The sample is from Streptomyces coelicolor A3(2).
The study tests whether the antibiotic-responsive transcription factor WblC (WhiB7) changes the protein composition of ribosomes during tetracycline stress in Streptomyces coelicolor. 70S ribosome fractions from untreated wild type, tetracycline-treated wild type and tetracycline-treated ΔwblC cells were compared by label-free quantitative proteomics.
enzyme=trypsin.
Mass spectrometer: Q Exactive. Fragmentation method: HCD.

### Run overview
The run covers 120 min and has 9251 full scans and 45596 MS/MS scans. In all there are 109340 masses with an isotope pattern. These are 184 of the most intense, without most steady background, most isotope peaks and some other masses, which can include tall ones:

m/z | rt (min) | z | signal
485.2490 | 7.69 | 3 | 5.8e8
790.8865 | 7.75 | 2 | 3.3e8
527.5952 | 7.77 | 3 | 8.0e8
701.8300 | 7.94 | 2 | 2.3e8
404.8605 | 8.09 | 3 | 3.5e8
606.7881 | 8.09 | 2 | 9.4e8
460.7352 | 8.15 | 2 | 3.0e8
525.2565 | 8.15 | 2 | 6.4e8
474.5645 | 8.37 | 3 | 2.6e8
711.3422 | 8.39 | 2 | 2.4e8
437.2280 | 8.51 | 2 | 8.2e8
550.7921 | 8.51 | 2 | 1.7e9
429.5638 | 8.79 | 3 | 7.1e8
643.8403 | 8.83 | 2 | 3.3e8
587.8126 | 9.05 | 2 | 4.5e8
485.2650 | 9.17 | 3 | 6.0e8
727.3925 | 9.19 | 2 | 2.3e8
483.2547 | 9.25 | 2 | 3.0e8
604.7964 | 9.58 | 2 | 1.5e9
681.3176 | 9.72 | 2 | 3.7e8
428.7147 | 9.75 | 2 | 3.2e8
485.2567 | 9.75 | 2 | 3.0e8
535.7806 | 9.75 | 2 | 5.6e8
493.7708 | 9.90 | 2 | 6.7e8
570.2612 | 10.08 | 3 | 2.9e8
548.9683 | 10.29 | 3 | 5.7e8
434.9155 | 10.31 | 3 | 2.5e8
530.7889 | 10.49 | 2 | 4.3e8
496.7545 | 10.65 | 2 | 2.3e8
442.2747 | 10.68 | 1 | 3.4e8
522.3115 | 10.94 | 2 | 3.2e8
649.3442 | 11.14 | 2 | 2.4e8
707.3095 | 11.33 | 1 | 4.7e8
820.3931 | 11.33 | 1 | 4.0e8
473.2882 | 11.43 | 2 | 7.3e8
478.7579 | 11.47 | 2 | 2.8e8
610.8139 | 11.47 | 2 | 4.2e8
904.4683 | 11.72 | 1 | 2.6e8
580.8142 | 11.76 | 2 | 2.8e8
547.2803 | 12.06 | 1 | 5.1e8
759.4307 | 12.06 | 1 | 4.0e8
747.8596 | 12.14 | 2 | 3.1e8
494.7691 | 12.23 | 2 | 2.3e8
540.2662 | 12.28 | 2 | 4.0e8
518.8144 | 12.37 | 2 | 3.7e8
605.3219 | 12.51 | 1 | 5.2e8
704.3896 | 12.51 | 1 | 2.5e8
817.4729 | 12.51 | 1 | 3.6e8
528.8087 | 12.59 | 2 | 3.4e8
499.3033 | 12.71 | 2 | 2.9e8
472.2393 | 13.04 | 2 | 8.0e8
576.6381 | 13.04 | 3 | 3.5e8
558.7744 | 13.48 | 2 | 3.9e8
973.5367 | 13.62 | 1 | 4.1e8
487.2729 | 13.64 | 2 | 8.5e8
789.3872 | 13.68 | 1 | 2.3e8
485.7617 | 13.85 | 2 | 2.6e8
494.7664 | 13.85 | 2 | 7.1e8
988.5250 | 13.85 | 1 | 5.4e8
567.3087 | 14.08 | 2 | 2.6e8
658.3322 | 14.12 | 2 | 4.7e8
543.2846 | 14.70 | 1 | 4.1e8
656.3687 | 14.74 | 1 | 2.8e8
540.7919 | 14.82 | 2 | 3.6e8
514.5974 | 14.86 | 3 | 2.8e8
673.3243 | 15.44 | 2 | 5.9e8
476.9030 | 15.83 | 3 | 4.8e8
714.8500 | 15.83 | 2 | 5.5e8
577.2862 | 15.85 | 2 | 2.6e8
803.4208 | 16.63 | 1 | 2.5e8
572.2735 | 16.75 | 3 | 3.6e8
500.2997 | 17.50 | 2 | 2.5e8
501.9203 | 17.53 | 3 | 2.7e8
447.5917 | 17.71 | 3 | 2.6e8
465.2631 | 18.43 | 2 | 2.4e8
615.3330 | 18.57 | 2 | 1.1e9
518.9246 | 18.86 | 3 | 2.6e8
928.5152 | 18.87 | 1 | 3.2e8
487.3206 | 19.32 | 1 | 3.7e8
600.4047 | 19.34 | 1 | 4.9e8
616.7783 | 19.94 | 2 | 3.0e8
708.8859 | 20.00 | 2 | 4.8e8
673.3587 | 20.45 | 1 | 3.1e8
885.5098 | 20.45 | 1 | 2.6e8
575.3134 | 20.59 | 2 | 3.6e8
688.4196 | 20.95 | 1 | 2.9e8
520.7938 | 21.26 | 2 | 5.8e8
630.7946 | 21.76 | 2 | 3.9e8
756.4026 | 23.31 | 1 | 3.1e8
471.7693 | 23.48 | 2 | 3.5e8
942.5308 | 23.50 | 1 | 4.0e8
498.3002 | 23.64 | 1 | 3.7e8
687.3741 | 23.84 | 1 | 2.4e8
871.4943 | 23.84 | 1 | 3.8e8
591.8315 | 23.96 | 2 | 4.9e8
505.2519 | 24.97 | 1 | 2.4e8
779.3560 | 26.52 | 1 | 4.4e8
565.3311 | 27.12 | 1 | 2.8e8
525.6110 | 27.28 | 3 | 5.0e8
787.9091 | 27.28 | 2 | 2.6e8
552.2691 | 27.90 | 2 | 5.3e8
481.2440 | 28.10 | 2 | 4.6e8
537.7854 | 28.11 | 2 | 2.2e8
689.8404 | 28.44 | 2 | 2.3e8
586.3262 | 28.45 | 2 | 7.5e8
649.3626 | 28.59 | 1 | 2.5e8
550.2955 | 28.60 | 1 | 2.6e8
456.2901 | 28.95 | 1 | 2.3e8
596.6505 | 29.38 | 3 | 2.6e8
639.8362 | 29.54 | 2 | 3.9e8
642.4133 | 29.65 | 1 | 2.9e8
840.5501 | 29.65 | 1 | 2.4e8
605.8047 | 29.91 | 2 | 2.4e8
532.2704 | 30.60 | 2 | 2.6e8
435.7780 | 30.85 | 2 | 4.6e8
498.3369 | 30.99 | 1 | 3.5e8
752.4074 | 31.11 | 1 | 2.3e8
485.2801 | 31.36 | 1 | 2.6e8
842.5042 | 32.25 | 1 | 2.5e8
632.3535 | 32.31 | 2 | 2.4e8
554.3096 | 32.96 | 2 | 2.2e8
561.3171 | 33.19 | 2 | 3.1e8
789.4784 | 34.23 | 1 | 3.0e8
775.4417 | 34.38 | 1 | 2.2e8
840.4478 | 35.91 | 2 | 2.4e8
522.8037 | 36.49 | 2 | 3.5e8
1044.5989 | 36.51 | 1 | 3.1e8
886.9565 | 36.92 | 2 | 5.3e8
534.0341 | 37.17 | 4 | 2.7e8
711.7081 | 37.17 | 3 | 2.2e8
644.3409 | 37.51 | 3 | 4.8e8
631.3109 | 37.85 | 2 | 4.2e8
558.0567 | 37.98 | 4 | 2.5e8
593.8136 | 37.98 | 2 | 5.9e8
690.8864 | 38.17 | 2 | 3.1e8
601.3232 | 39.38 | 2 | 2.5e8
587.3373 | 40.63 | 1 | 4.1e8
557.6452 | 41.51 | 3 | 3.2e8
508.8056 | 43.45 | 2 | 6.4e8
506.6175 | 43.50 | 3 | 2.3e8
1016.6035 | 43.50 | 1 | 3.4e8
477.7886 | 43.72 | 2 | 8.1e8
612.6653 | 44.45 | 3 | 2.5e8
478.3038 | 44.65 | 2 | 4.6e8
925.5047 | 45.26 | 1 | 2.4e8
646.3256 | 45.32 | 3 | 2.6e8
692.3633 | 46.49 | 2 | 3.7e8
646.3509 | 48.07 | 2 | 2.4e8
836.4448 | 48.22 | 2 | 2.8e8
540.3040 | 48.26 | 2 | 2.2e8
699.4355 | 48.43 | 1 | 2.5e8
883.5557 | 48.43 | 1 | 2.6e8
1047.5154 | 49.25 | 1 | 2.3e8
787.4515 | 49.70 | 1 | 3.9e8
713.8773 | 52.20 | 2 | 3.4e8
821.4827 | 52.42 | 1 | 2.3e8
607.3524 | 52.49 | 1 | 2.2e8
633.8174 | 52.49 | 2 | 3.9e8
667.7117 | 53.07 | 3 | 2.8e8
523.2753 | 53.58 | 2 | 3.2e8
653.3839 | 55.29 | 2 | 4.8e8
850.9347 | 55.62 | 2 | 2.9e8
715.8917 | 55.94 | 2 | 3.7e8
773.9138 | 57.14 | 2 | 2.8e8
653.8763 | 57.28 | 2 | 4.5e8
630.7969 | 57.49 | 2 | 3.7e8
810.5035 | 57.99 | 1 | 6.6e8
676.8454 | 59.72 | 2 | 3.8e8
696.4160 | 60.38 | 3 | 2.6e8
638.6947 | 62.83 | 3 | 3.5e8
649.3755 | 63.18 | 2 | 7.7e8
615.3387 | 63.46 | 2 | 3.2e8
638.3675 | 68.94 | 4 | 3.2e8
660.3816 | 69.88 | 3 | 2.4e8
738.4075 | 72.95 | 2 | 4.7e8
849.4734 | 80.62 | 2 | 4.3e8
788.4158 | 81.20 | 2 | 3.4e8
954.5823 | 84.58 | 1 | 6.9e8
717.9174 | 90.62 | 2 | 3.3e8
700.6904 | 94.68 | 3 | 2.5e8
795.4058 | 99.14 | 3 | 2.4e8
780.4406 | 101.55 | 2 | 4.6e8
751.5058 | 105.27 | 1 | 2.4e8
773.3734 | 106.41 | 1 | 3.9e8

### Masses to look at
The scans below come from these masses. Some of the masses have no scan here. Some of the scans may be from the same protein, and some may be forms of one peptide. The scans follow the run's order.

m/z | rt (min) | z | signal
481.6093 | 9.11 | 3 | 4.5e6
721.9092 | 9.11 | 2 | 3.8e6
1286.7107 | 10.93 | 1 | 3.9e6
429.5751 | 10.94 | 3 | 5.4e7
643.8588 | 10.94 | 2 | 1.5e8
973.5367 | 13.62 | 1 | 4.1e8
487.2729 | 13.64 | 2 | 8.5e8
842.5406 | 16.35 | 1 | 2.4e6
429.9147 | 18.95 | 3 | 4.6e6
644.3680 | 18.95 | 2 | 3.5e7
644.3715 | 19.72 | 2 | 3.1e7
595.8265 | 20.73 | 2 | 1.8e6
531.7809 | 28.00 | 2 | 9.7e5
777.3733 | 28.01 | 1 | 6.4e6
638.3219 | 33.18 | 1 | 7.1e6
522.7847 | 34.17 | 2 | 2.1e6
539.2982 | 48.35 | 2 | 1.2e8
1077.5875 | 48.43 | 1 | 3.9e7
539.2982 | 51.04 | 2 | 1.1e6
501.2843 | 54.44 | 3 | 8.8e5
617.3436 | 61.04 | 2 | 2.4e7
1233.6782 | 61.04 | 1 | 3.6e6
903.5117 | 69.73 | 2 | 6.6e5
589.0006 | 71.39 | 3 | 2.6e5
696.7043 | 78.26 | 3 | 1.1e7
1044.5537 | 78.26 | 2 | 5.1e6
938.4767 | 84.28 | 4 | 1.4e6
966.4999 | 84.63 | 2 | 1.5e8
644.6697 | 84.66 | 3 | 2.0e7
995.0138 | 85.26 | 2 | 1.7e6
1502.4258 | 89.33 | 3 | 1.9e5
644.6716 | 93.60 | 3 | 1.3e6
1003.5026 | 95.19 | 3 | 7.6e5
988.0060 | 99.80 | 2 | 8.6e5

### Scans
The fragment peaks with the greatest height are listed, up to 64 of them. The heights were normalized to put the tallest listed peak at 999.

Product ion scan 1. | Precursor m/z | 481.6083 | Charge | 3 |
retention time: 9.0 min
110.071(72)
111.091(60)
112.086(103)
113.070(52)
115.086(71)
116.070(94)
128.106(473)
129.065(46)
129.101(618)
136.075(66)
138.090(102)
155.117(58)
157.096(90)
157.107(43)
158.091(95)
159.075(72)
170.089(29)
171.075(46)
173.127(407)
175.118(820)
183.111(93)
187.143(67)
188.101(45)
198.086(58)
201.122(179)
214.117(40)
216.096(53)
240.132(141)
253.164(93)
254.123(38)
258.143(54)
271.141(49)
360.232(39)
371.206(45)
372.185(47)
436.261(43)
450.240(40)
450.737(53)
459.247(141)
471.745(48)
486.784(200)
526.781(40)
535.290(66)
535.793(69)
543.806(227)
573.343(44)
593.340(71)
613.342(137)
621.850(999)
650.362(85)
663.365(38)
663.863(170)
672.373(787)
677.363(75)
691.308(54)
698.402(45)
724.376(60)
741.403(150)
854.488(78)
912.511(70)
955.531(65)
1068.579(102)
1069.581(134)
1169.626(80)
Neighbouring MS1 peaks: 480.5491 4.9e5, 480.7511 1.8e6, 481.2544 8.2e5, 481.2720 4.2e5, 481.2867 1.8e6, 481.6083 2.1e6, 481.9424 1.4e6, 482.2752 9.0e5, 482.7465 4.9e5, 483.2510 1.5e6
Matched peaks:
ion	m/z
y(1) +R	175.118
y(3) +GK	360.232
y(7)++	436.261
y(8)++ +T	486.784
y(9)++ +N	543.806
y(10)++ +V	593.340
y(11)++ +G	621.850
y(12)++ +T	672.373
b(2) +VT	201.122
b(3) +G	258.143
b(9)	955.531
y(1)-H2O	157.107
y(1)-NH3	158.091
y(6)-NH3	741.403
y(6)-NH3++	371.206
y(7)-NH3	854.488
y(9)-NH3	1069.581
y(9)-NH3++	535.290
y(11)-NH3++	613.342
y(12)-H2O++	663.365
y(12)-NH3++	663.863
b(2)-H2O	183.111
b(3)-H2O	240.132
a(2)	173.127
GV-CO internal	129.101
GV internal	157.096
TG internal	159.075
NT-CO internal	188.101
NT-H2O internal	198.086
VN internal	214.117
NT internal	216.096
TGVN internal	372.185
immonium R-NH3	112.086
y(9)-NH3++ 13C	535.793
Shortlist:
1) VTGVNTINRQGKR (prob. 0.99)
Protein: Large ribosomal subunit protein uL23 (rplW, Q9L0D8)

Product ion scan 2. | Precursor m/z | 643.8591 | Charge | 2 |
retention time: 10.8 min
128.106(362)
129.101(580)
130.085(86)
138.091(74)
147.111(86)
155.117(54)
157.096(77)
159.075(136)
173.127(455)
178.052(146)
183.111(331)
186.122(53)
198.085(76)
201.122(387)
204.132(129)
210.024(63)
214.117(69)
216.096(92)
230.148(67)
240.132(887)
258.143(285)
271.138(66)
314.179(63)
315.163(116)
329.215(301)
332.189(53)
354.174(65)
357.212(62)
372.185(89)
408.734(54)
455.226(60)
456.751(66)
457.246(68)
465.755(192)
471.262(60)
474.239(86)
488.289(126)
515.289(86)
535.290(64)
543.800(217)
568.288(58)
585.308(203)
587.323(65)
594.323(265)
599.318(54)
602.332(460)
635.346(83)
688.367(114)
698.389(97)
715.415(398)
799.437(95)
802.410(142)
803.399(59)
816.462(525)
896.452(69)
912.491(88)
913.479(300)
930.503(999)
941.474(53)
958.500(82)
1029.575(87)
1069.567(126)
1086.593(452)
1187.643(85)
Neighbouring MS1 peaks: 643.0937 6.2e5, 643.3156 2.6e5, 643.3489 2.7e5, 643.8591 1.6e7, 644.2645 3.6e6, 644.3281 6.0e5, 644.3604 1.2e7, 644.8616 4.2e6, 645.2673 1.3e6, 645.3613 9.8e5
Against scan 1, this peptide measures about 156.10 Da lighter. Recurring here: scan 1's b(2) and b(3). Shifted by that mass, divided by the ion's charge: scan 1's y(3) to 204.132 (y(2) here), y(8)++ to 408.734 (y(7)++ here), y(9)++ to 465.755 (y(8)++ here), y(10)++ to 515.289 (y(9)++ here), y(11)++ to 543.800 (y(10)++ here).
Matched peaks:
ion	m/z
y(1) +K	147.111
y(2) +G	204.132
y(3) +Q	332.189
y(4) +R	488.289
y(5) +N	602.332
y(6) +I	715.415
y(7) +T	816.462
y(7)++	408.734
y(8) +N	930.503
y(8)++	465.755
y(9) +V	1029.575
y(9)++	515.289
y(10) +G	1086.593
y(10)++	543.800
y(11) +T	1187.643
y(11)++	594.323
b(2) +VT	201.122
b(3) +G	258.143
b(4) +V	357.212
y(1)-H2O	129.101
y(1)-NH3	130.085
y(2)-H2O	186.122
y(3)-H2O	314.179
y(3)-NH3	315.163
y(5)-NH3	585.308
y(6)-NH3	698.389
y(8)-H2O	912.491
y(8)-NH3	913.479
y(8)-H2O++	456.751
y(8)-NH3++	457.246
y(10)-NH3	1069.567
y(10)-NH3++	535.290
b(2)-H2O	183.111
b(3)-H2O	240.132
a(2)	173.127
a(3)	230.148
a(4)	329.215
precursor-NH3++	635.346
GV internal	157.096
TG internal	159.075
NT-H2O internal	198.085
VN internal	214.117
NT internal	216.096
GVN internal	271.138
TGVN internal	372.185
Shortlist:
1) VTGVNTINRQGK (prob. 0.99)
Protein: Large ribosomal subunit protein uL23 (rplW, Q9L0D8)

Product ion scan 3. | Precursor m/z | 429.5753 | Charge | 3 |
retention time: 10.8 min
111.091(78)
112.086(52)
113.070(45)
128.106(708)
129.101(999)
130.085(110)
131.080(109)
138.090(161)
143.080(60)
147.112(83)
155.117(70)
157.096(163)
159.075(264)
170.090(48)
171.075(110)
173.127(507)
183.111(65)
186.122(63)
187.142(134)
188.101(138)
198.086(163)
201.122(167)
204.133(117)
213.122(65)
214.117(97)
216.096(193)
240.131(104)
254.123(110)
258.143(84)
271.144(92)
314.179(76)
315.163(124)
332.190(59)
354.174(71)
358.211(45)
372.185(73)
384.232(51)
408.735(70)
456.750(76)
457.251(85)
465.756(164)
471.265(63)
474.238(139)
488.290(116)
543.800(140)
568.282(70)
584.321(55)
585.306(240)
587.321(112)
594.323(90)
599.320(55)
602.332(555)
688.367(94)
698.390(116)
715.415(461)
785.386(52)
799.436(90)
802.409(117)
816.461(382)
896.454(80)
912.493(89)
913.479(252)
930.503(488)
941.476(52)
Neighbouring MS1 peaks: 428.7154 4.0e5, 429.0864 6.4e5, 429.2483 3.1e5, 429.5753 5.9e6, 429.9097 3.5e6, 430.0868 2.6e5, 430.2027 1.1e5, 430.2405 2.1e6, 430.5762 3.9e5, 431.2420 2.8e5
Same neutral mass as scan 2, at another charge and at about the same time. Shared peaks include scan 2's y(5), y(6), y(7), y(7)++, y(8), y(8)++, y(10)++ and y(11)++.
Matched peaks:
ion	m/z
y(1) +K	147.112
y(2) +G	204.133
y(3) +Q	332.190
y(4) +R	488.290
y(5) +N	602.332
y(6) +I	715.415
y(6)++	358.211
y(7) +T	816.461
y(7)++	408.735
y(8) +N	930.503
y(8)++	465.756
y(10)++ +GV	543.800
y(11)++ +T	594.323
b(2) +VT	201.122
b(3) +G	258.143
y(1)-H2O	129.101
y(1)-NH3	130.085
y(2)-H2O	186.122
y(3)-H2O	314.179
y(3)-NH3	315.163
y(4)-NH3	471.265
y(5)-NH3	585.306
y(6)-NH3	698.390
y(8)-H2O	912.493
y(8)-NH3	913.479
y(8)-H2O++	456.750
b(2)-H2O	183.111
b(3)-H2O	240.131
a(2)	173.127
TG-CO internal	131.080
GV internal	157.096
TG internal	159.075
NT-CO internal	188.101
NT-H2O internal	198.086
VN internal	214.117
NT internal	216.096
TGVN internal	372.185
INR internal	384.232
immonium R-NH3	112.086
y(8)-H2O++ 13C	457.251
Shortlist:
1) VTGVNTINRQGK (prob. 0.99)
Protein: Large ribosomal subunit protein uL23 (rplW, Q9L0D8)

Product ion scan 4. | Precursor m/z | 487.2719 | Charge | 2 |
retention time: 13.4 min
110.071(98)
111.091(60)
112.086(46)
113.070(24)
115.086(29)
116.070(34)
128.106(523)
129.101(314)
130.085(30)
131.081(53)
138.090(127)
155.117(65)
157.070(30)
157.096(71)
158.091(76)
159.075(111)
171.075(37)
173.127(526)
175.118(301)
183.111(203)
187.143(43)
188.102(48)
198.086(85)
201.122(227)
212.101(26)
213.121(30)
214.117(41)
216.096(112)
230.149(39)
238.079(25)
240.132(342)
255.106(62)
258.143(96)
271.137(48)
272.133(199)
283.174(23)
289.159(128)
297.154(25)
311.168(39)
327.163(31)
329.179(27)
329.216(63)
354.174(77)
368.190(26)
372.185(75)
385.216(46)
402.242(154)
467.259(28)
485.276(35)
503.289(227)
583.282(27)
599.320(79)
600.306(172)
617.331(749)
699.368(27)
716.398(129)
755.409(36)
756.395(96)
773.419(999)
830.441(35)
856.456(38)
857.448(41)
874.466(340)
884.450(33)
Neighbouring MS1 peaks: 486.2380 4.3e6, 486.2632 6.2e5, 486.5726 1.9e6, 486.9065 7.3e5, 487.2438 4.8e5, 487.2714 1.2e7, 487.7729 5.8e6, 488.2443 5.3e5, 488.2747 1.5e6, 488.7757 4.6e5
Compared with scan 2, the neutral mass is about 313.17 Da lighter. Recurring here: scan 2's b(2) and b(3). Moved by the same mass: scan 2's y(4) to 175.118 (y(1) here), y(5) to 289.159 (y(2) here), y(6) to 402.242 (y(3) here), y(7) to 503.289 (y(4) here), y(8) to 617.331 (y(5) here).
Matched peaks:
ion	m/z
y(1) +R	175.118
y(2) +N	289.159
y(3) +I	402.242
y(4) +T	503.289
y(5) +N	617.331
y(6) +V	716.398
y(7) +G	773.419
y(8) +T	874.466
b(2) +VT	201.122
b(3) +G	258.143
y(1)-NH3	158.091
y(2)-NH3	272.133
y(3)-NH3	385.216
y(4)-H2O	485.276
y(5)-H2O	599.320
y(5)-NH3	600.306
y(6)-NH3	699.368
y(7)-H2O	755.409
y(7)-NH3	756.395
y(8)-H2O	856.456
y(8)-NH3	857.448
b(2)-H2O	183.111
b(3)-H2O	240.132
a(2)	173.127
a(3)	230.149
GV-CO internal	129.101
TG-CO internal	131.081
GV internal	157.096
TG internal	159.075
NT-CO internal	188.102
NT-H2O internal	198.086
VN internal	214.117
NT internal	216.096
GVN internal	271.137
NTI-H2O internal	311.168
NTI internal	329.179
TGVN internal	372.185
immonium R-NH3	112.086
Shortlist:
1) VTGVNTINR (prob. 0.99)
Protein: Large ribosomal subunit protein uL23 (rplW, Q9L0D8)

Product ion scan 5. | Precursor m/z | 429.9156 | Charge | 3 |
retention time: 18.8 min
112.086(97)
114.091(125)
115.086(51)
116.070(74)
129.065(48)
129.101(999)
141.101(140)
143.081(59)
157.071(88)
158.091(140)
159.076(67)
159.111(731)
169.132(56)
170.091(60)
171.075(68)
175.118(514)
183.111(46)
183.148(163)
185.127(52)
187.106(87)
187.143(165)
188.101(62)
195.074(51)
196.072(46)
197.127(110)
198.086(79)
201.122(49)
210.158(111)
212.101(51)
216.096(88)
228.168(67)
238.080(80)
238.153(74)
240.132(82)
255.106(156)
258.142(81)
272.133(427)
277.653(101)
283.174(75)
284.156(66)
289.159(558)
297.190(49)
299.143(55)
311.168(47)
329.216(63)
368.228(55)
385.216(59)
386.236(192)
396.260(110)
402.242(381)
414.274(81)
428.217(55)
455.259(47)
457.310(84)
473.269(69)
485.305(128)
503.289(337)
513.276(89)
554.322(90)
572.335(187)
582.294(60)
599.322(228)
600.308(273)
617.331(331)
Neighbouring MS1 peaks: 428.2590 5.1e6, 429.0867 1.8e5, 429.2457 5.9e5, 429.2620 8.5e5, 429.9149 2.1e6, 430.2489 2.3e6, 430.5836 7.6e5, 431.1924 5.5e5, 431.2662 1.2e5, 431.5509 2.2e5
Against scan 4, the neutral mass is about 314.20 Da heavier. Recurring here: scan 4's y(1), y(2), y(3), y(4) and y(5). Shifted by that mass: that scan's b(3) to 572.335 (b(6) here).
Matched peaks:
ion	m/z
y(1) +R	175.118
y(2) +N	289.159
y(3) +I	402.242
y(4) +T	503.289
y(5) +N	617.331
b(2) +SV	187.106
b(6)	572.335
y(1)-NH3	158.091
y(2)-NH3	272.133
y(3)-NH3	385.216
y(5)-H2O	599.322
y(5)-NH3	600.308
b(3)-H2O	297.190
b(4)-H2O	396.260
b(6)-H2O	554.322
a(2)	159.111
TG internal	159.076
VT-H2O internal	183.111
NT-CO internal	188.101
NT-H2O internal	198.086
VT internal	201.122
NT internal	216.096
VK internal	228.168
VTG-H2O internal	240.132
VTG internal	258.142
KVT internal	329.216
KVTG internal	386.236
immonium R-NH3	112.086
Shortlist:
1) SVKVTGVNTINR (prob. 0.99)
Protein: Large ribosomal subunit protein uL23 (rplW, Q9L0D8)

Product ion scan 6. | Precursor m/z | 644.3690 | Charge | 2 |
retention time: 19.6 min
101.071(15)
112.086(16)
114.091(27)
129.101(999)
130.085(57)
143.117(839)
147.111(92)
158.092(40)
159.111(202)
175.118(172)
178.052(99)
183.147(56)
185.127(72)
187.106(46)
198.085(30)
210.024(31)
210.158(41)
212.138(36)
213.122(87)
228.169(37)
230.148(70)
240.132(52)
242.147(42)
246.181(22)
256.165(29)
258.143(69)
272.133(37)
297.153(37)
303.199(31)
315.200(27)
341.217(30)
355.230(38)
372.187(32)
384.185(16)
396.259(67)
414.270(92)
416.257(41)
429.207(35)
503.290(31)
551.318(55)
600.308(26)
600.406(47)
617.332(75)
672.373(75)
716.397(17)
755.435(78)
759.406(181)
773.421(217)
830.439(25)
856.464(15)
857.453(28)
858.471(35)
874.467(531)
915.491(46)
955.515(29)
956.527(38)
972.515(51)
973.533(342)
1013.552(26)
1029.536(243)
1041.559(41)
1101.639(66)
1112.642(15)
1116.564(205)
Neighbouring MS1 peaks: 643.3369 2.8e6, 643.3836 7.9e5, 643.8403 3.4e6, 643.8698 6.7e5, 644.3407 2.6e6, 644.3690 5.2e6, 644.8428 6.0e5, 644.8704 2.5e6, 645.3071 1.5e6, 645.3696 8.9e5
The same neutral mass as scan 5, in a different charge state. Recurring here: scan 5's b(2), y(1), y(4) and y(5).
Matched peaks:
ion	m/z
y(1) +R	175.118
y(4) +TIN	503.290
y(5) +N	617.332
y(6) +V	716.397
y(7) +G	773.421
y(8) +T	874.467
y(9) +V	973.533
y(10) +K	1101.639
y(10)++	551.318
b(2) +SV	187.106
b(3) +K	315.200
b(4) +V	414.270
y(1)-NH3	158.092
y(2)-NH3	272.133
y(5)-NH3	600.308
y(8)-H2O	856.464
b(4)-H2O	396.259
a(2)	159.111
VTG-H2O internal	240.132
VTG internal	258.143
TGVN internal	372.187
immonium R-NH3	112.086
Shortlist:
1) SVKVTGVNTINR (prob. 0.99)
Protein: Large ribosomal subunit protein uL23 (rplW, Q9L0D8)

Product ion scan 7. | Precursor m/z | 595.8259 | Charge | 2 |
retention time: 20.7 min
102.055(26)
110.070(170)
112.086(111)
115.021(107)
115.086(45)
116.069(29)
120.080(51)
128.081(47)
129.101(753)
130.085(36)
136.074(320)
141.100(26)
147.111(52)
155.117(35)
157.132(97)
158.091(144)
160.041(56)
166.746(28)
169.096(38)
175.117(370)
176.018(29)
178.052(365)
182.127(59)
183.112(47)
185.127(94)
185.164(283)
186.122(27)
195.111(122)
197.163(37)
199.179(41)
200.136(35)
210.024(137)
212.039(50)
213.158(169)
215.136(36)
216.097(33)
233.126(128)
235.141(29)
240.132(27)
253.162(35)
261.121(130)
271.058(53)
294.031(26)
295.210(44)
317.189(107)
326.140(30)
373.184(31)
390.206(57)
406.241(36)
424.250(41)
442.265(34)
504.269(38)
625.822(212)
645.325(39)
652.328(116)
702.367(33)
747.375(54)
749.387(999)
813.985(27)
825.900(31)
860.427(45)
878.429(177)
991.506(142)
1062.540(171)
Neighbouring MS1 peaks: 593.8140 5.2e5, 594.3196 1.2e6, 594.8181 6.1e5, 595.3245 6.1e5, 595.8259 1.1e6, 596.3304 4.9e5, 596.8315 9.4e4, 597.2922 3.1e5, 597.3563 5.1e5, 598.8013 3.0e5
Matched peaks:
ion	m/z
y(1) +R	175.117
y(4) +SAG	390.206
y(6) +YV	652.328
y(7) +P	749.387
y(8) +E	878.429
y(9) +L	991.506
y(10) +A	1062.540
b(2) +KA	200.136
b(4) +LE	442.265
b(6) +PY	702.367
y(1)-NH3	158.091
y(4)-NH3	373.184
y(8)-H2O	860.427
b(2)-H2O	182.127
b(2)-NH3	183.112
b(3)-H2O	295.210
b(4)-H2O	424.250
SAG internal	216.097
immonium E	102.055
immonium R-NH3	112.086
immonium Y	136.074
Shortlist:
1) KALEPYVSAGR (prob. 0.99)
Protein: LSR2-like protein (SCO4076, Q9RKK8)

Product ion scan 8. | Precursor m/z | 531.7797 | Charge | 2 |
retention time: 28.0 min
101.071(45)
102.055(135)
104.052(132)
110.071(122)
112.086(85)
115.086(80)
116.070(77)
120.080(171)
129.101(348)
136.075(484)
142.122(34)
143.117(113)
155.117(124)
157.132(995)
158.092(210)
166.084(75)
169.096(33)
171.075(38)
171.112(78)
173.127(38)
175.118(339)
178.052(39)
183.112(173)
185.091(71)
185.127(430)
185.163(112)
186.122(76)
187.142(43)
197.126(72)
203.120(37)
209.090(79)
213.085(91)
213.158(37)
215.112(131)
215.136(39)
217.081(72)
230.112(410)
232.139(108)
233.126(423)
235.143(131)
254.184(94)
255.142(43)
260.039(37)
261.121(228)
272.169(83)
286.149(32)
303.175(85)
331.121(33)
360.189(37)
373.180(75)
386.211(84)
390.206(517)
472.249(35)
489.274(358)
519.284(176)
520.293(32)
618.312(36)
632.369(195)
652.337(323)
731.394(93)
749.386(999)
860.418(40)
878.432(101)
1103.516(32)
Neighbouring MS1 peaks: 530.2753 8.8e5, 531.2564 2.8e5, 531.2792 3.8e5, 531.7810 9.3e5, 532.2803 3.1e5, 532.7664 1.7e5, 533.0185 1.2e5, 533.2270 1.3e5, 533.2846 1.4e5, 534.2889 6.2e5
Against scan 7, this peptide measures about 128.09 Da lighter. Shared peaks include scan 7's y(1), y(4), y(6), y(7) and y(8).
Matched peaks:
ion	m/z
y(1) +R	175.118
y(2) +G	232.139
y(3) +A	303.175
y(4) +S	390.206
y(5) +V	489.274
y(6) +Y	652.337
y(7) +P	749.386
y(8) +E	878.432
b(2) +AL	185.127
y(1)-NH3	158.092
y(2)-NH3	215.112
y(3)-NH3	286.149
y(4)-NH3	373.180
y(5)-NH3	472.249
y(8)-H2O	860.418
a(2)	157.132
PY-CO internal	233.126
PY internal	261.121
PYV internal	360.189
immonium E	102.055
immonium R-NH3	112.086
immonium Y	136.075
Shortlist:
1) ALEPYVSAGR (prob. 0.99)
Protein: LSR2-like protein (SCO4076, Q9RKK8)

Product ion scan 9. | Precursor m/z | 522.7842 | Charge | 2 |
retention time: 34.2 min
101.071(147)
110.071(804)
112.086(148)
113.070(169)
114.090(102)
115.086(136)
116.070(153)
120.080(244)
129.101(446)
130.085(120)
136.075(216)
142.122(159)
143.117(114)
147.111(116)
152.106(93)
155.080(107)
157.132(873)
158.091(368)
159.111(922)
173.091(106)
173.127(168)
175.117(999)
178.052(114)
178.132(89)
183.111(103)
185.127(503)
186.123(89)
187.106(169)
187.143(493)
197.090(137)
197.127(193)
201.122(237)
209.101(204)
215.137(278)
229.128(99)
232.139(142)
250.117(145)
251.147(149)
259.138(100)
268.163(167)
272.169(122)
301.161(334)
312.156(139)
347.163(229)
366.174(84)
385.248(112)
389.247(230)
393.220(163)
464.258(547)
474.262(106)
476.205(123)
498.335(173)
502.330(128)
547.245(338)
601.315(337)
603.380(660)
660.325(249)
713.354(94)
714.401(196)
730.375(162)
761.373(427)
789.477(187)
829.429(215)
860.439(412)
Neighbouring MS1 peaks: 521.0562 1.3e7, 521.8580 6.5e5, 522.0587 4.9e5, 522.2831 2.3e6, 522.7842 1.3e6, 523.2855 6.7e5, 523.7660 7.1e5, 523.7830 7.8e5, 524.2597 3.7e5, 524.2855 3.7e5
Matched peaks:
ion	m/z
y(1) +R	175.117
y(3) +GD	347.163
y(4) +E	476.205
y(5) +A	547.245
y(6) +L	660.325
y(7) +T	761.373
y(8) +V	860.439
b(2) +AI	185.127
y(1)-NH3	158.091
a(2)	157.132
immonium R-NH3	112.086
Shortlist:
1) AIVTLAEGDR (prob. 0.99)
Protein: Large ribosomal subunit protein uL23 (rplW, Q9L0D8)

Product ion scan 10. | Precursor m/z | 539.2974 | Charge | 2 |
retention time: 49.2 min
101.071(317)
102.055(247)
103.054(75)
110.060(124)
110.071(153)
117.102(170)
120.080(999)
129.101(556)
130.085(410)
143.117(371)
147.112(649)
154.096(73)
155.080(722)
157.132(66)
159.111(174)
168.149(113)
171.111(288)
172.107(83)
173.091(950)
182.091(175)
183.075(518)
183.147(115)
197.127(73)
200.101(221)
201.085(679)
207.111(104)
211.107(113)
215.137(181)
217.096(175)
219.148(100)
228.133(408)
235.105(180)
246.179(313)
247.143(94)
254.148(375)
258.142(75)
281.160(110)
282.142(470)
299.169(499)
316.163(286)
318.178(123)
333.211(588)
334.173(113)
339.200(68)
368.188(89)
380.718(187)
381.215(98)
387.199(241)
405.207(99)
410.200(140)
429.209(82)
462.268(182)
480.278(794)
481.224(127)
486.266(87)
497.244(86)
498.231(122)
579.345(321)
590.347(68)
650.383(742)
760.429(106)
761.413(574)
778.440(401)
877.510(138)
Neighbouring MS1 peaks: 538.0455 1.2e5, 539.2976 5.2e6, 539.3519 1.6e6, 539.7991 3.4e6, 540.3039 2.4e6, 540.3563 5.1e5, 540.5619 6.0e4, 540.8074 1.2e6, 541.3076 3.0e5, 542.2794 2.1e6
Matched peaks:
ion	m/z
y(1) +K	147.112
y(2) +V	246.179
y(3) +S	333.211
y(4) +F	480.278
y(5) +V	579.345
y(6) +A	650.383
y(7) +Q	778.440
y(8) +V	877.510
b(2) +EA	201.085
y(1)-H2O	129.101
y(1)-NH3	130.085
y(4)-H2O	462.268
y(7)-H2O	760.429
y(7)-NH3	761.413
y(7)-H2O++	380.718
b(2)-H2O	183.075
b(3)-H2O	282.142
b(4)-H2O	410.200
a(1)	102.055
a(2)	173.091
AV-CO internal	143.117
AV internal	171.111
QA-CO internal	172.107
QA internal	200.101
FS-CO internal	207.111
FS-H2O internal	217.096
VF-CO internal	219.148
VQ internal	228.133
FS internal	235.105
VF internal	247.143
AVQ internal	299.169
VFS-H2O internal	316.163
AVF internal	318.178
VFS internal	334.173
AVFS internal	405.207
immonium Q	101.071
immonium F	120.080
Shortlist:
1) EAVQAVFSVK (prob. 0.99)
Protein: Large ribosomal subunit protein uL23 (rplW, Q9L0D8)

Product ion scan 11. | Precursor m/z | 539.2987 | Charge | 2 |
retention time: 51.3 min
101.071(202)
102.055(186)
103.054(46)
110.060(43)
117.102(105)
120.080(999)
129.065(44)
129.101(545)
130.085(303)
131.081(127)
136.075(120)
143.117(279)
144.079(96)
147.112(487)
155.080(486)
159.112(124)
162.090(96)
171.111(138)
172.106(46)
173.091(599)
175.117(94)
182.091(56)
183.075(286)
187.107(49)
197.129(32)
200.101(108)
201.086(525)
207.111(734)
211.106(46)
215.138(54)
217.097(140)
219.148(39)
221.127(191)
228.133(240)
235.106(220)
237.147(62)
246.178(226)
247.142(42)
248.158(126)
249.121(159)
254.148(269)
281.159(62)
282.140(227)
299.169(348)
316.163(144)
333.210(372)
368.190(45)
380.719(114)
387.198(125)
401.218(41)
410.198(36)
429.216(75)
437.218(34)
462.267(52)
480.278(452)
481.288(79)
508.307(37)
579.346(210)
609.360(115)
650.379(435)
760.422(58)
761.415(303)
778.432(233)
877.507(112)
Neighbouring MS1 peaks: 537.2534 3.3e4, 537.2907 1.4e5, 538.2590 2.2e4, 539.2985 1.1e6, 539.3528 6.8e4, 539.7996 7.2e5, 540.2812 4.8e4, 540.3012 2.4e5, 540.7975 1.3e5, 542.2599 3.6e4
The same precursor as scan 10, but 2 min later. Recurring here: that scan's y(1), y(2), y(3), y(4), y(5), y(6), y(7) and y(8).
Matched peaks:
ion	m/z
y(1) +K	147.112
y(2) +V	246.178
y(3) +S	333.210
y(4) +F	480.278
y(5) +V	579.346
y(6) +A	650.379
y(7) +Q	778.432
y(8) +V	877.507
b(2) +EA	201.086
y(1)-H2O	129.101
y(1)-NH3	130.085
y(4)-H2O	462.267
y(7)-H2O	760.422
y(7)-NH3	761.415
y(7)-H2O++	380.719
b(2)-H2O	183.075
b(3)-H2O	282.140
b(4)-H2O	410.198
a(1)	102.055
a(2)	173.091
AV-CO internal	143.117
SV-CO internal	159.112
AV internal	171.111
QA-CO internal	172.106
SV internal	187.107
QA internal	200.101
FS-CO internal	207.111
FS-H2O internal	217.097
VF-CO internal	219.148
VQ internal	228.133
FS internal	235.106
VF internal	247.142
AVQ internal	299.169
immonium Q	101.071
immonium F	120.080
Shortlist:
1) EAVQAVFSVK (prob. 0.99)
Protein: Large ribosomal subunit protein uL23 (rplW, Q9L0D8)

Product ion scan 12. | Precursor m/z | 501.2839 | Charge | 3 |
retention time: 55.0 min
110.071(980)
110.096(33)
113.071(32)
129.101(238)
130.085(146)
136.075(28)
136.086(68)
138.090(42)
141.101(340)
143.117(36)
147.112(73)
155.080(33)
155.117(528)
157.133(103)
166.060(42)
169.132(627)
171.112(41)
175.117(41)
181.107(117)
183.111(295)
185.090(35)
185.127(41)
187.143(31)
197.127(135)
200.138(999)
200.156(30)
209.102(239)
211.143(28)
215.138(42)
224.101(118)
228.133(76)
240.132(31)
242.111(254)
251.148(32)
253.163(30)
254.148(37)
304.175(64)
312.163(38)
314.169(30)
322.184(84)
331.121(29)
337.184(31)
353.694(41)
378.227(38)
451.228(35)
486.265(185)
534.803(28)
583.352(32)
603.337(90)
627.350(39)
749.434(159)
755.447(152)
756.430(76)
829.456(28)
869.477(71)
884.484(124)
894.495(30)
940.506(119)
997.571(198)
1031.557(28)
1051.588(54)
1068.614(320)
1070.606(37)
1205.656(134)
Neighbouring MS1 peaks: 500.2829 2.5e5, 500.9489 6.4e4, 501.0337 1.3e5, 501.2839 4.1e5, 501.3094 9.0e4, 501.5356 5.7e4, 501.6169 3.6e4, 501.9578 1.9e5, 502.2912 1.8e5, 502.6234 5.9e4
Matched peaks:
ion	m/z
y(1) +R	175.117
b(4)	486.265
b(6) +LR	755.447
b(6)++	378.227
b(7) +E	884.484
b(9) +AL	1068.614
b(9)++	534.803
b(2)-H2O	183.111
b(9)-NH3	1051.588
Shortlist:
1) TVRELREALSTAR (prob. 0.90)
Protein: Acetolactate synthase (SCO6975, Q8CJL4)

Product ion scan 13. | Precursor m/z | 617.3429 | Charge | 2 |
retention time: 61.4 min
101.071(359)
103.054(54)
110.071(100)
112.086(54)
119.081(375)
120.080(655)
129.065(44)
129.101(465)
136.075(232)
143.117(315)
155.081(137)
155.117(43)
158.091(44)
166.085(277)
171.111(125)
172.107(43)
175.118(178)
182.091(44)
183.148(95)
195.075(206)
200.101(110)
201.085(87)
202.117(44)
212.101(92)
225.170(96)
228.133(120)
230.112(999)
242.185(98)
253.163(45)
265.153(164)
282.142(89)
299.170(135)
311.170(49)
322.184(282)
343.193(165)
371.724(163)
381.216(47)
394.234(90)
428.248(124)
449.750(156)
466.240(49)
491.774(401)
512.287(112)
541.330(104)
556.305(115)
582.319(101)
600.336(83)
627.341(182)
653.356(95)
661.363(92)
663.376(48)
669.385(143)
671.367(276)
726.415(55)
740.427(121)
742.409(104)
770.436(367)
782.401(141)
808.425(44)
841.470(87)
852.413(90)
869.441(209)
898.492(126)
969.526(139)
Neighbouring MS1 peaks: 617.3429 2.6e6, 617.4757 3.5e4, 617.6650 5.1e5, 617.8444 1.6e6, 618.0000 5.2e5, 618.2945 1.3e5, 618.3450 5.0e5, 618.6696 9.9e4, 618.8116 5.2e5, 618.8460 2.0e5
Matched peaks:
ion	m/z
y(1) +F	166.085
y(2) +V	265.153
b(2) +TQ	230.112
b(3) +I	343.193
b(5) +KE	600.336
b(6) +A	671.367
b(7) +V	770.436
b(8) +Q	898.492
b(8)++	449.750
b(9) +A	969.526
b(2)-H2O	212.101
b(5)-H2O	582.319
b(6)-H2O	653.356
a(2)	202.117
AVQ internal	299.170
KEAV internal	428.248
immonium Q	101.071
immonium F	120.080
Shortlist:
1) TQIKEAVQAVF (prob. 0.99)
Protein: Large ribosomal subunit protein uL23 (rplW, Q9L0D8)

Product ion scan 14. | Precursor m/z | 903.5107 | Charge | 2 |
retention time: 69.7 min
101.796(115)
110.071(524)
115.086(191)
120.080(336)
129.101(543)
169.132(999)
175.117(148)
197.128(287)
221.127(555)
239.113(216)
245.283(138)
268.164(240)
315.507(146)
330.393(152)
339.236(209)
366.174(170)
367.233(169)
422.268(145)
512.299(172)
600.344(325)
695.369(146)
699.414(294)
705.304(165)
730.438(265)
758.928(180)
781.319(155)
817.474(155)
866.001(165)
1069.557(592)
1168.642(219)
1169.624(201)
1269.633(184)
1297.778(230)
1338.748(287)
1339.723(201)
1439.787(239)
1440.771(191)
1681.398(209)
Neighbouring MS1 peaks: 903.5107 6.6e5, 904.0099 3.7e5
Matched peaks:
ion	m/z
y(1) +R	175.117
y(6)	600.344
y(7) +V	699.414
y(11)	1069.557
y(12) +V	1168.642
y(14) +GL	1338.748
y(15) +T	1439.787
b(3) +LGP	268.164
b(4) +V	367.233
a(4)	339.236
Shortlist:
1) LGPVTGLVNNAAVTGPLGR (prob. 0.90)
Protein: Oxidoreductase (SCO1335, Q9K3Z8)

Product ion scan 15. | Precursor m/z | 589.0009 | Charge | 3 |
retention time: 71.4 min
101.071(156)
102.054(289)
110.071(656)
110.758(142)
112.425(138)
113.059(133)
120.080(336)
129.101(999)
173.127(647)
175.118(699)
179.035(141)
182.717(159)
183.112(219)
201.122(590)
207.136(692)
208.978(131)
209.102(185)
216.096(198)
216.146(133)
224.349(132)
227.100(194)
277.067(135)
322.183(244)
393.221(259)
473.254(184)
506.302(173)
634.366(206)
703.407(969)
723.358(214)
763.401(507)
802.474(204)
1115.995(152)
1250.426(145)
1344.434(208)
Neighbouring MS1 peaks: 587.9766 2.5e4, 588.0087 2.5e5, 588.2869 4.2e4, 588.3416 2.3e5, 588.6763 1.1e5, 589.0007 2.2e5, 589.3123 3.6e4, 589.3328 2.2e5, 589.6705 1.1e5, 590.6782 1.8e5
Matched peaks:
ion	m/z
y(1) +R	175.118
y(6)	703.407
y(7) +V	802.474
b(3) +LAH	322.183
b(4) +A	393.221
b(5) +L	506.302
b(7) +GA	634.366
b(8) +E	763.401
b(10)-H2O++	473.254
immonium Q	101.071
immonium E	102.054
immonium H	110.071
Shortlist:
1) LAHALGAEVTVLSQSLR (prob. 0.99)
Protein: alcohol dehydrogenase (NADP(+)) (SCO4945, Q9EWF1)

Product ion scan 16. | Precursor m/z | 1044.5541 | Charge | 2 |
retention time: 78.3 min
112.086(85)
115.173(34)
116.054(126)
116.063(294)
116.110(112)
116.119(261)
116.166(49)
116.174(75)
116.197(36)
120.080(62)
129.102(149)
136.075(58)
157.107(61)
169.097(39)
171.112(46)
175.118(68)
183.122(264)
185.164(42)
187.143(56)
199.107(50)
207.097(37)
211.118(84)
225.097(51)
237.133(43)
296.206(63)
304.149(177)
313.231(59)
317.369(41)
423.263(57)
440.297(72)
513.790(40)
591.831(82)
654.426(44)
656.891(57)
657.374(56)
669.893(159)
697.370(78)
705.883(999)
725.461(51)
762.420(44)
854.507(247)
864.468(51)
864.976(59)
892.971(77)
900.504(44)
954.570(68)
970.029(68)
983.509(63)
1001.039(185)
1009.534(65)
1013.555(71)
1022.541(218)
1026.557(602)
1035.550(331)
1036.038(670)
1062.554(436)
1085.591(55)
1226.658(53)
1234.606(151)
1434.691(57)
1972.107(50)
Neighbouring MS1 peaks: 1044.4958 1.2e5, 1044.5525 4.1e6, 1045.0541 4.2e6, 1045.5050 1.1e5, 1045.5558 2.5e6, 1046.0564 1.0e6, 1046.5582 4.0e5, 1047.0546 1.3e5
Matched peaks:
ion	m/z
y(2) +TS	207.097
y(3) +P	304.149
y(10)	1062.554
y(12) +GD	1234.606
y(14) +AE	1434.691
b(4)	440.297
b(6) +TL	654.426
b(7) +A	725.461
b(8) +E	854.507
b(10) +GD	1026.557
b(10)++	513.790
b(11)++ +R	591.831
b(13)++ +ID	705.883
b(14)++ +I	762.420
b(16)++ +FG	864.468
b(17)++ +G	892.971
b(2)-NH3	211.118
b(4)-NH3	423.263
b(10)-NH3	1009.534
b(13)-NH3++	697.370
b(19)-NH3++	983.509
a(3)	313.231
precursor-H2O++	1035.550
precursor-NH3++	1036.038
PT-CO internal	171.112
PT internal	199.107
immonium R-NH3	112.086
immonium F	120.080
b(16)++ 13C	864.976
Shortlist:
1) RAIVTLAEGDRIDIFGGPTS (prob. 0.99)
Protein: Large ribosomal subunit protein uL23 (rplW, Q9L0D8)

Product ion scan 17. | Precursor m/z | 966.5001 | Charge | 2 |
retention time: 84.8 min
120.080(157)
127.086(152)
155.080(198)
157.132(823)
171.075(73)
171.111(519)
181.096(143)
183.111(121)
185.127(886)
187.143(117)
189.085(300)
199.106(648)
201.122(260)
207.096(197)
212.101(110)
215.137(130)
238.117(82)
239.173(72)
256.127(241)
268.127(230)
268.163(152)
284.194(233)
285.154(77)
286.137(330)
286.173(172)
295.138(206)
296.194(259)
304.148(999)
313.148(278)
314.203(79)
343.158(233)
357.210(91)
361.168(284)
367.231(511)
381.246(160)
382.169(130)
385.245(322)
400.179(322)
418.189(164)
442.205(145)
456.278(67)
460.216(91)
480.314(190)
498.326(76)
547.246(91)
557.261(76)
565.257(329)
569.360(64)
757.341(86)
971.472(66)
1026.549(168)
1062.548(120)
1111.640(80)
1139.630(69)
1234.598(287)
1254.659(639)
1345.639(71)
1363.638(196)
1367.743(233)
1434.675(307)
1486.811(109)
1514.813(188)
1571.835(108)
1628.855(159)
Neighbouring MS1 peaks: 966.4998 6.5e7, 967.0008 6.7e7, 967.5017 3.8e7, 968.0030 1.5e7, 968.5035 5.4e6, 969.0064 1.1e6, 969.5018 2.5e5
Compared with scan 16, this peptide measures about 156.11 Da lighter. The peaks in common include scan 16's y(2), y(3), y(10), y(12) and y(14). Moved by the same mass: scan 16's b(4) to 284.194 (b(3) here), b(6) to 498.326 (b(5) here), b(7) to 569.360 (b(6) here).
Matched peaks:
ion	m/z
y(2) +TS	207.096
y(3) +P	304.148
y(4) +G	361.168
y(5) +G	418.189
y(6) +F	565.257
y(10)	1062.548
y(12) +GD	1234.598
y(13) +E	1363.638
y(14) +A	1434.675
b(2) +AI	185.127
b(3) +V	284.194
b(4) +T	385.245
b(5) +L	498.326
b(6) +A	569.360
b(10)	1026.549
b(11) +I	1139.630
b(12) +D	1254.659
b(13) +I	1367.743
b(14) +F	1514.813
b(15) +G	1571.835
b(16) +G	1628.855
y(2)-H2O	189.085
y(3)-H2O	286.137
y(4)-H2O	343.158
y(5)-H2O	400.179
y(6)-H2O	547.246
y(13)-H2O	1345.639
b(4)-H2O	367.231
b(5)-H2O	480.314
a(2)	157.132
a(11)	1111.640
a(14)	1486.811
GP-CO internal	127.086
GP internal	155.080
PT-CO internal	171.111
PT-H2O internal	181.096
VT-H2O internal	183.111
TL-CO internal	187.143
PT internal	199.106
VT internal	201.122
GGP internal	212.101
TL internal	215.137
GPT-H2O internal	238.117
GPT internal	256.127
TLA-H2O internal	268.163
TLA internal	286.173
IVT-H2O internal	296.194
GGPT internal	313.148
IVT internal	314.203
immonium F	120.080
Shortlist:
1) AIVTLAEGDRIDIFGGPTS (prob. 0.99)
Protein: Large ribosomal subunit protein uL23 (rplW, Q9L0D8)

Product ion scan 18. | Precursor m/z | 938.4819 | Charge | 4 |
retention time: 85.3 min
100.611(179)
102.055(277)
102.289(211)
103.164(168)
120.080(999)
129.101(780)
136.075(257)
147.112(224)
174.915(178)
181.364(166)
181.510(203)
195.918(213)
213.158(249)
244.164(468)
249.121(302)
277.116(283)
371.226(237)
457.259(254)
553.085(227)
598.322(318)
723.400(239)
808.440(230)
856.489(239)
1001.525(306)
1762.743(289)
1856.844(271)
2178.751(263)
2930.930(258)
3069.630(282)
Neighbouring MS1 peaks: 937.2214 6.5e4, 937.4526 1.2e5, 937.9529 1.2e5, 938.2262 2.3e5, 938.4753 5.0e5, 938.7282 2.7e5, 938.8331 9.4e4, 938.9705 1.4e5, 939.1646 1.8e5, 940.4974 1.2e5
Matched peaks: no ion series assigned
Shortlist: none found

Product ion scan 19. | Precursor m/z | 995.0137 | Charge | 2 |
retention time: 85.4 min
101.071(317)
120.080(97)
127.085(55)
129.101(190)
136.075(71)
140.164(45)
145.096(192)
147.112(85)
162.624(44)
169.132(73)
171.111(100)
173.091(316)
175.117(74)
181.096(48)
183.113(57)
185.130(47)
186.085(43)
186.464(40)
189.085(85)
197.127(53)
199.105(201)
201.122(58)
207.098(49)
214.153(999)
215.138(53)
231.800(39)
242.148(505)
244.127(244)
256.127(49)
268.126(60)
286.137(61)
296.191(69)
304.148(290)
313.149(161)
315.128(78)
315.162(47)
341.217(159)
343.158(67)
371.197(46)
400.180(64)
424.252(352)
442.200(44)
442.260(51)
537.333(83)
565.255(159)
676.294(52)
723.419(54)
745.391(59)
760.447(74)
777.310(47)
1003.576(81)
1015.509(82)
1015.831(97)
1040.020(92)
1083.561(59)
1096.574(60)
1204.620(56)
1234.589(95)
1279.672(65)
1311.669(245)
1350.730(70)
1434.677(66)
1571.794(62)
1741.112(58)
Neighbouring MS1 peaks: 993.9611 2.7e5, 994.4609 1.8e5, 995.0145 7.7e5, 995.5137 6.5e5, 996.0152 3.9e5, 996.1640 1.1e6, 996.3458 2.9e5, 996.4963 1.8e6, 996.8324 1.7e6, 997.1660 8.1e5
Compared with scan 17, the neutral mass is about 57.03 Da heavier. The peaks in common include that scan's y(2), y(3), y(6), y(12) and y(14). Moved by the same mass: scan 17's b(2) to 242.148, b(3) to 341.217, b(4) to 442.260, b(10) to 1083.561, b(12) to 1311.669.
Matched peaks:
ion	m/z
y(2) +TS	207.098
y(3) +P	304.148
y(6) +FGG	565.255
y(12)	1234.589
y(14) +AE	1434.677
b(2) +[+57.0215]-AI	242.148
b(3) +V	341.217
b(4) +T	442.260
b(10)	1083.561
b(12) +ID	1311.669
y(2)-H2O	189.085
y(3)-H2O	286.137
y(4)-H2O	343.158
y(5)-H2O	400.180
b(4)-H2O	424.252
b(5)-H2O	537.333
a(1)	101.071
a(2)	214.153
PT-CO internal	171.111
PT-H2O internal	181.096
VT-H2O internal	183.113
TL-H2O internal	197.127
PT internal	199.105
VT internal	201.122
TL internal	215.138
GPT internal	256.127
GGPT internal	313.149
immonium F	120.080
Shortlist:
1) [+57.0215]-AIVTLAEGDRIDIFGGPTS (prob. 0.75)
Protein: Large ribosomal subunit protein uL23 (rplW, Q9L0D8), if the peptide is right

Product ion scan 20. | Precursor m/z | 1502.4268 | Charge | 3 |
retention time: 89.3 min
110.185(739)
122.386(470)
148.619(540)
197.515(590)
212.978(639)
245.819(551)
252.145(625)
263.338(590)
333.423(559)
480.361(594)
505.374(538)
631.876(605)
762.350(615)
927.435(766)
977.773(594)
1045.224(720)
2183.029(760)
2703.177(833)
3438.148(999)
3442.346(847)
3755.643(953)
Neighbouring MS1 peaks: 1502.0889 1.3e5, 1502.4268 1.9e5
Matched peaks: no ion series assigned
Shortlist: no confident match

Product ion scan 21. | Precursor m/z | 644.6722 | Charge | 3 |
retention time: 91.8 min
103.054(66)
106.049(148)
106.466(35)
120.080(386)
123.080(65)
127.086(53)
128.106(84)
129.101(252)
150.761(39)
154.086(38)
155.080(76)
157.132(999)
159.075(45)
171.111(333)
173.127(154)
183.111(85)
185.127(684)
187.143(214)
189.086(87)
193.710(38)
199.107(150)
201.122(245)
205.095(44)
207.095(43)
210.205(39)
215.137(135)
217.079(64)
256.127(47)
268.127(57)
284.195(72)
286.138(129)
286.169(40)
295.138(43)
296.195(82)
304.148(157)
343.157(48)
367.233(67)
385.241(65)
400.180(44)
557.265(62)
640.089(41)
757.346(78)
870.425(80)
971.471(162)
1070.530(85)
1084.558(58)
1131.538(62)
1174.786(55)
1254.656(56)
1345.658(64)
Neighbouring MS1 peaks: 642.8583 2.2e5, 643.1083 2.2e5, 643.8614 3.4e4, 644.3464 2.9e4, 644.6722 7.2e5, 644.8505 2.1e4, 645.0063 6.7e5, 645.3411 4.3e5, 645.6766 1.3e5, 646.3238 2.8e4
The same neutral mass as scan 17, at another charge, but 7 min later. Shared peaks include scan 17's b(2), b(3), b(4), b(12), y(2) and y(3).
Matched peaks:
ion	m/z
y(1) +S	106.049
y(2) +T	207.095
y(3) +P	304.148
b(2) +AI	185.127
b(3) +V	284.195
b(4) +T	385.241
b(12)	1254.656
y(2)-H2O	189.086
y(3)-H2O	286.138
y(4)-H2O	343.157
y(5)-H2O	400.180
b(4)-H2O	367.233
a(2)	157.132
GP-CO internal	127.086
GP internal	155.080
PT-CO internal	171.111
VT-CO internal	173.127
VT-H2O internal	183.111
TL-CO internal	187.143
PT internal	199.107
VT internal	201.122
FG internal	205.095
TL internal	215.137
GPT internal	256.127
immonium F	120.080
Shortlist:
1) AIVTLAEGDRIDIFGGPTS (prob. 0.90)
Protein: Large ribosomal subunit protein uL23 (rplW, Q9L0D8)

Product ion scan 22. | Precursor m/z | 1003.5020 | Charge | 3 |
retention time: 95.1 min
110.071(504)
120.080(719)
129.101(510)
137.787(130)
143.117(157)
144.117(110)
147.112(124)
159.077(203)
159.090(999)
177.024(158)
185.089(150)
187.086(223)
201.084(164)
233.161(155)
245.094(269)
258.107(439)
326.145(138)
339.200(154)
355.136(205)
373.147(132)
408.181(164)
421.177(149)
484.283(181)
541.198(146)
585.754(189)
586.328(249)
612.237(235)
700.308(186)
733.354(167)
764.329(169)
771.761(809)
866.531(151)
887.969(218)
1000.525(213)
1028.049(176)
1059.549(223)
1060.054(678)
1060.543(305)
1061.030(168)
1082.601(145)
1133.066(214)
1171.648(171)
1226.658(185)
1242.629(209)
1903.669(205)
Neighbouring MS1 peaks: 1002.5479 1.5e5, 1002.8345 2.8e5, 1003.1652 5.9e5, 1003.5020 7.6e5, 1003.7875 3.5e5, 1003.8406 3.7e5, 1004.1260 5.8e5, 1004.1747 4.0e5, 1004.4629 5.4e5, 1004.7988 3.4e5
Matched peaks:
ion	m/z
y(6)	586.328
y(10)	1000.525
y(18)++	887.969
y(21)++ +PM[+15.9949]V	1059.549
y(22)++ +F	1133.066
b(3) +EGW	373.147
b(3)-H2O	355.136
b(5)-H2O	541.198
b(6)-H2O	612.237
a(2)	159.077
GEA internal	258.107
PGHE internal	421.177
immonium H	110.071
immonium F	120.080
immonium W	159.090
y(21)++ 13C	1060.054
Shortlist:
1) EGWGEAIFPM[+15.9949]VPGHEIAGIVSEVGPGVTR picked at isotope +1 (prob. 0.60)
Protein: alcohol dehydrogenase (NADP(+)) (SCO4945, Q9EWF1), if the peptide is right

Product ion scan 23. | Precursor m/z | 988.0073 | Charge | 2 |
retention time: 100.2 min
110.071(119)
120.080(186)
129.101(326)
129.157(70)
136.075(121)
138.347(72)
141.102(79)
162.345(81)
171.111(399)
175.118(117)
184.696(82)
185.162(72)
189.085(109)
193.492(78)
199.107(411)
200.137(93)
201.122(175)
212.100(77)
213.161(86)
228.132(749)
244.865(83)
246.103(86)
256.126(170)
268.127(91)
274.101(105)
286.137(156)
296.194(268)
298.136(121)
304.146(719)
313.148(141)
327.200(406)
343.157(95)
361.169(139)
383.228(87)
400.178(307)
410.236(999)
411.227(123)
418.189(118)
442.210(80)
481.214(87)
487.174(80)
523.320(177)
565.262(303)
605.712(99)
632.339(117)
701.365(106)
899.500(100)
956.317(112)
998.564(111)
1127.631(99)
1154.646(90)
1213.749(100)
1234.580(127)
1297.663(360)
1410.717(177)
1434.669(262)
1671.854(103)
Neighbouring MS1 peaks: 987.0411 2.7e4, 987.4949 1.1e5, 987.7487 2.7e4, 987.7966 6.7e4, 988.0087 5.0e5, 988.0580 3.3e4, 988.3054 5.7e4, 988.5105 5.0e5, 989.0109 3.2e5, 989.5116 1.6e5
Matched peaks:
ion	m/z
y(3) +PTS	304.146
y(4) +G	361.169
y(5) +G	418.189
y(6) +F	565.262
y(14)	1434.669
b(2) +[+43.0058]-AI	228.132
b(3) +V	327.200
b(12)	1297.663
b(16)	1671.854
y(2)-H2O	189.085
y(3)-H2O	286.137
y(4)-H2O	343.157
y(5)-H2O	400.178
b(4)-H2O	410.236
b(5)-H2O	523.320
a(2)	200.137
PT-CO internal	171.111
PT internal	199.107
VT internal	201.122
GGP internal	212.100
GPT internal	256.126
GGPT internal	313.148
immonium F	120.080
Shortlist:
1) [+43.0058]-AIVTLAEGDRIDIFGGPTS (prob. 0.40)
Protein: Large ribosomal subunit protein uL23 (rplW, Q9L0D8), if the peptide is right

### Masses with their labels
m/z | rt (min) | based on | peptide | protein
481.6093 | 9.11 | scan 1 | VTGVNTINRQGKR | rplW
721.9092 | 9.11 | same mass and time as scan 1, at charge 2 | VTGVNTINRQGKR | rplW
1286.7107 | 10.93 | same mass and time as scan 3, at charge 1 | VTGVNTINRQGK | rplW
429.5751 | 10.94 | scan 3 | VTGVNTINRQGK | rplW
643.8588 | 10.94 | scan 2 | VTGVNTINRQGK | rplW
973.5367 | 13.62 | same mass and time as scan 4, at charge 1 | VTGVNTINR | rplW
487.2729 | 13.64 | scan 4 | VTGVNTINR | rplW
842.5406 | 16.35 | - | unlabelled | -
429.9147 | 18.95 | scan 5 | SVKVTGVNTINR | rplW
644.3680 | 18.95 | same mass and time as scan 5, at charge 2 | SVKVTGVNTINR | rplW
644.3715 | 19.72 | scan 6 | SVKVTGVNTINR | rplW
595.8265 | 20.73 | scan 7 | KALEPYVSAGR | LSR2-like protein (Q9RKK8)
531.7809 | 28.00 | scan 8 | ALEPYVSAGR | LSR2-like protein (Q9RKK8)
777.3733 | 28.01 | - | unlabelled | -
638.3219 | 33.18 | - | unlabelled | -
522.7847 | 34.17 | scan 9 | AIVTLAEGDR | rplW
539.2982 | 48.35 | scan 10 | EAVQAVFSVK | rplW
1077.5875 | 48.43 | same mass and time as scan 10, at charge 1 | EAVQAVFSVK | rplW
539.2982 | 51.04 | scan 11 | EAVQAVFSVK | rplW
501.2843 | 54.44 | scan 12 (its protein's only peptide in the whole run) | TVRELREALSTAR | Acetolactate synthase (Q8CJL4) (rests on one peptide)
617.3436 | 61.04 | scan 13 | TQIKEAVQAVF | rplW
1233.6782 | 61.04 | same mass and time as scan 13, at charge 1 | TQIKEAVQAVF | rplW
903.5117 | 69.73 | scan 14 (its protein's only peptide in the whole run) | LGPVTGLVNNAAVTGPLGR | Oxidoreductase (Q9K3Z8) (rests on one peptide)
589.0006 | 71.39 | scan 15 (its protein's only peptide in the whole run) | LAHALGAEVTVLSQSLR | alcohol dehydrogenase (NADP(+)) (Q9EWF1) (rests on one peptide)
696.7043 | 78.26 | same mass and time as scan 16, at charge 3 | RAIVTLAEGDRIDIFGGPTS | rplW
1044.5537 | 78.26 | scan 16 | RAIVTLAEGDRIDIFGGPTS | rplW
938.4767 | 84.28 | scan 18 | unlabelled | -
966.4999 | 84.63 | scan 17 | AIVTLAEGDRIDIFGGPTS | rplW
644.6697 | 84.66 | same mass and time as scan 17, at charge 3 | AIVTLAEGDRIDIFGGPTS | rplW
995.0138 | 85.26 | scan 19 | [+57.0215]-AIVTLAEGDRIDIFGGPTS (uncertain) | rplW, if the peptide is right
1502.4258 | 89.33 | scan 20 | unlabelled | -
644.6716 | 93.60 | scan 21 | AIVTLAEGDRIDIFGGPTS | rplW
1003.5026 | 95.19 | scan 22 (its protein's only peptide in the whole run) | EGWGEAIFPM[+15.9949]VPGHEIAGIVSEVGPGVTR picked at isotope +1 (uncertain) | alcohol dehydrogenase (NADP(+)) (Q9EWF1), if the peptide is right (rests on one peptide)
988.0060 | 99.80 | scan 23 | [+43.0058]-AIVTLAEGDRIDIFGGPTS (only a guess) | rplW, if the peptide is right

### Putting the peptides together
- Scans 1, 2, 3, 4, 5, 6, 9, 10, 11, 13, 16, 17 and 21: 9 peptides of Large ribosomal subunit protein uL23 (rplW, Q9L0D8). These scans cover residues 79-105 and 120-139 of its 139 residues. Scans 19 and 23 may belong here too.
- Scans 7 and 8: 2 peptides of LSR2-like protein (SCO4076, Q9RKK8). These scans cover residues 45-55 of its 105 residues.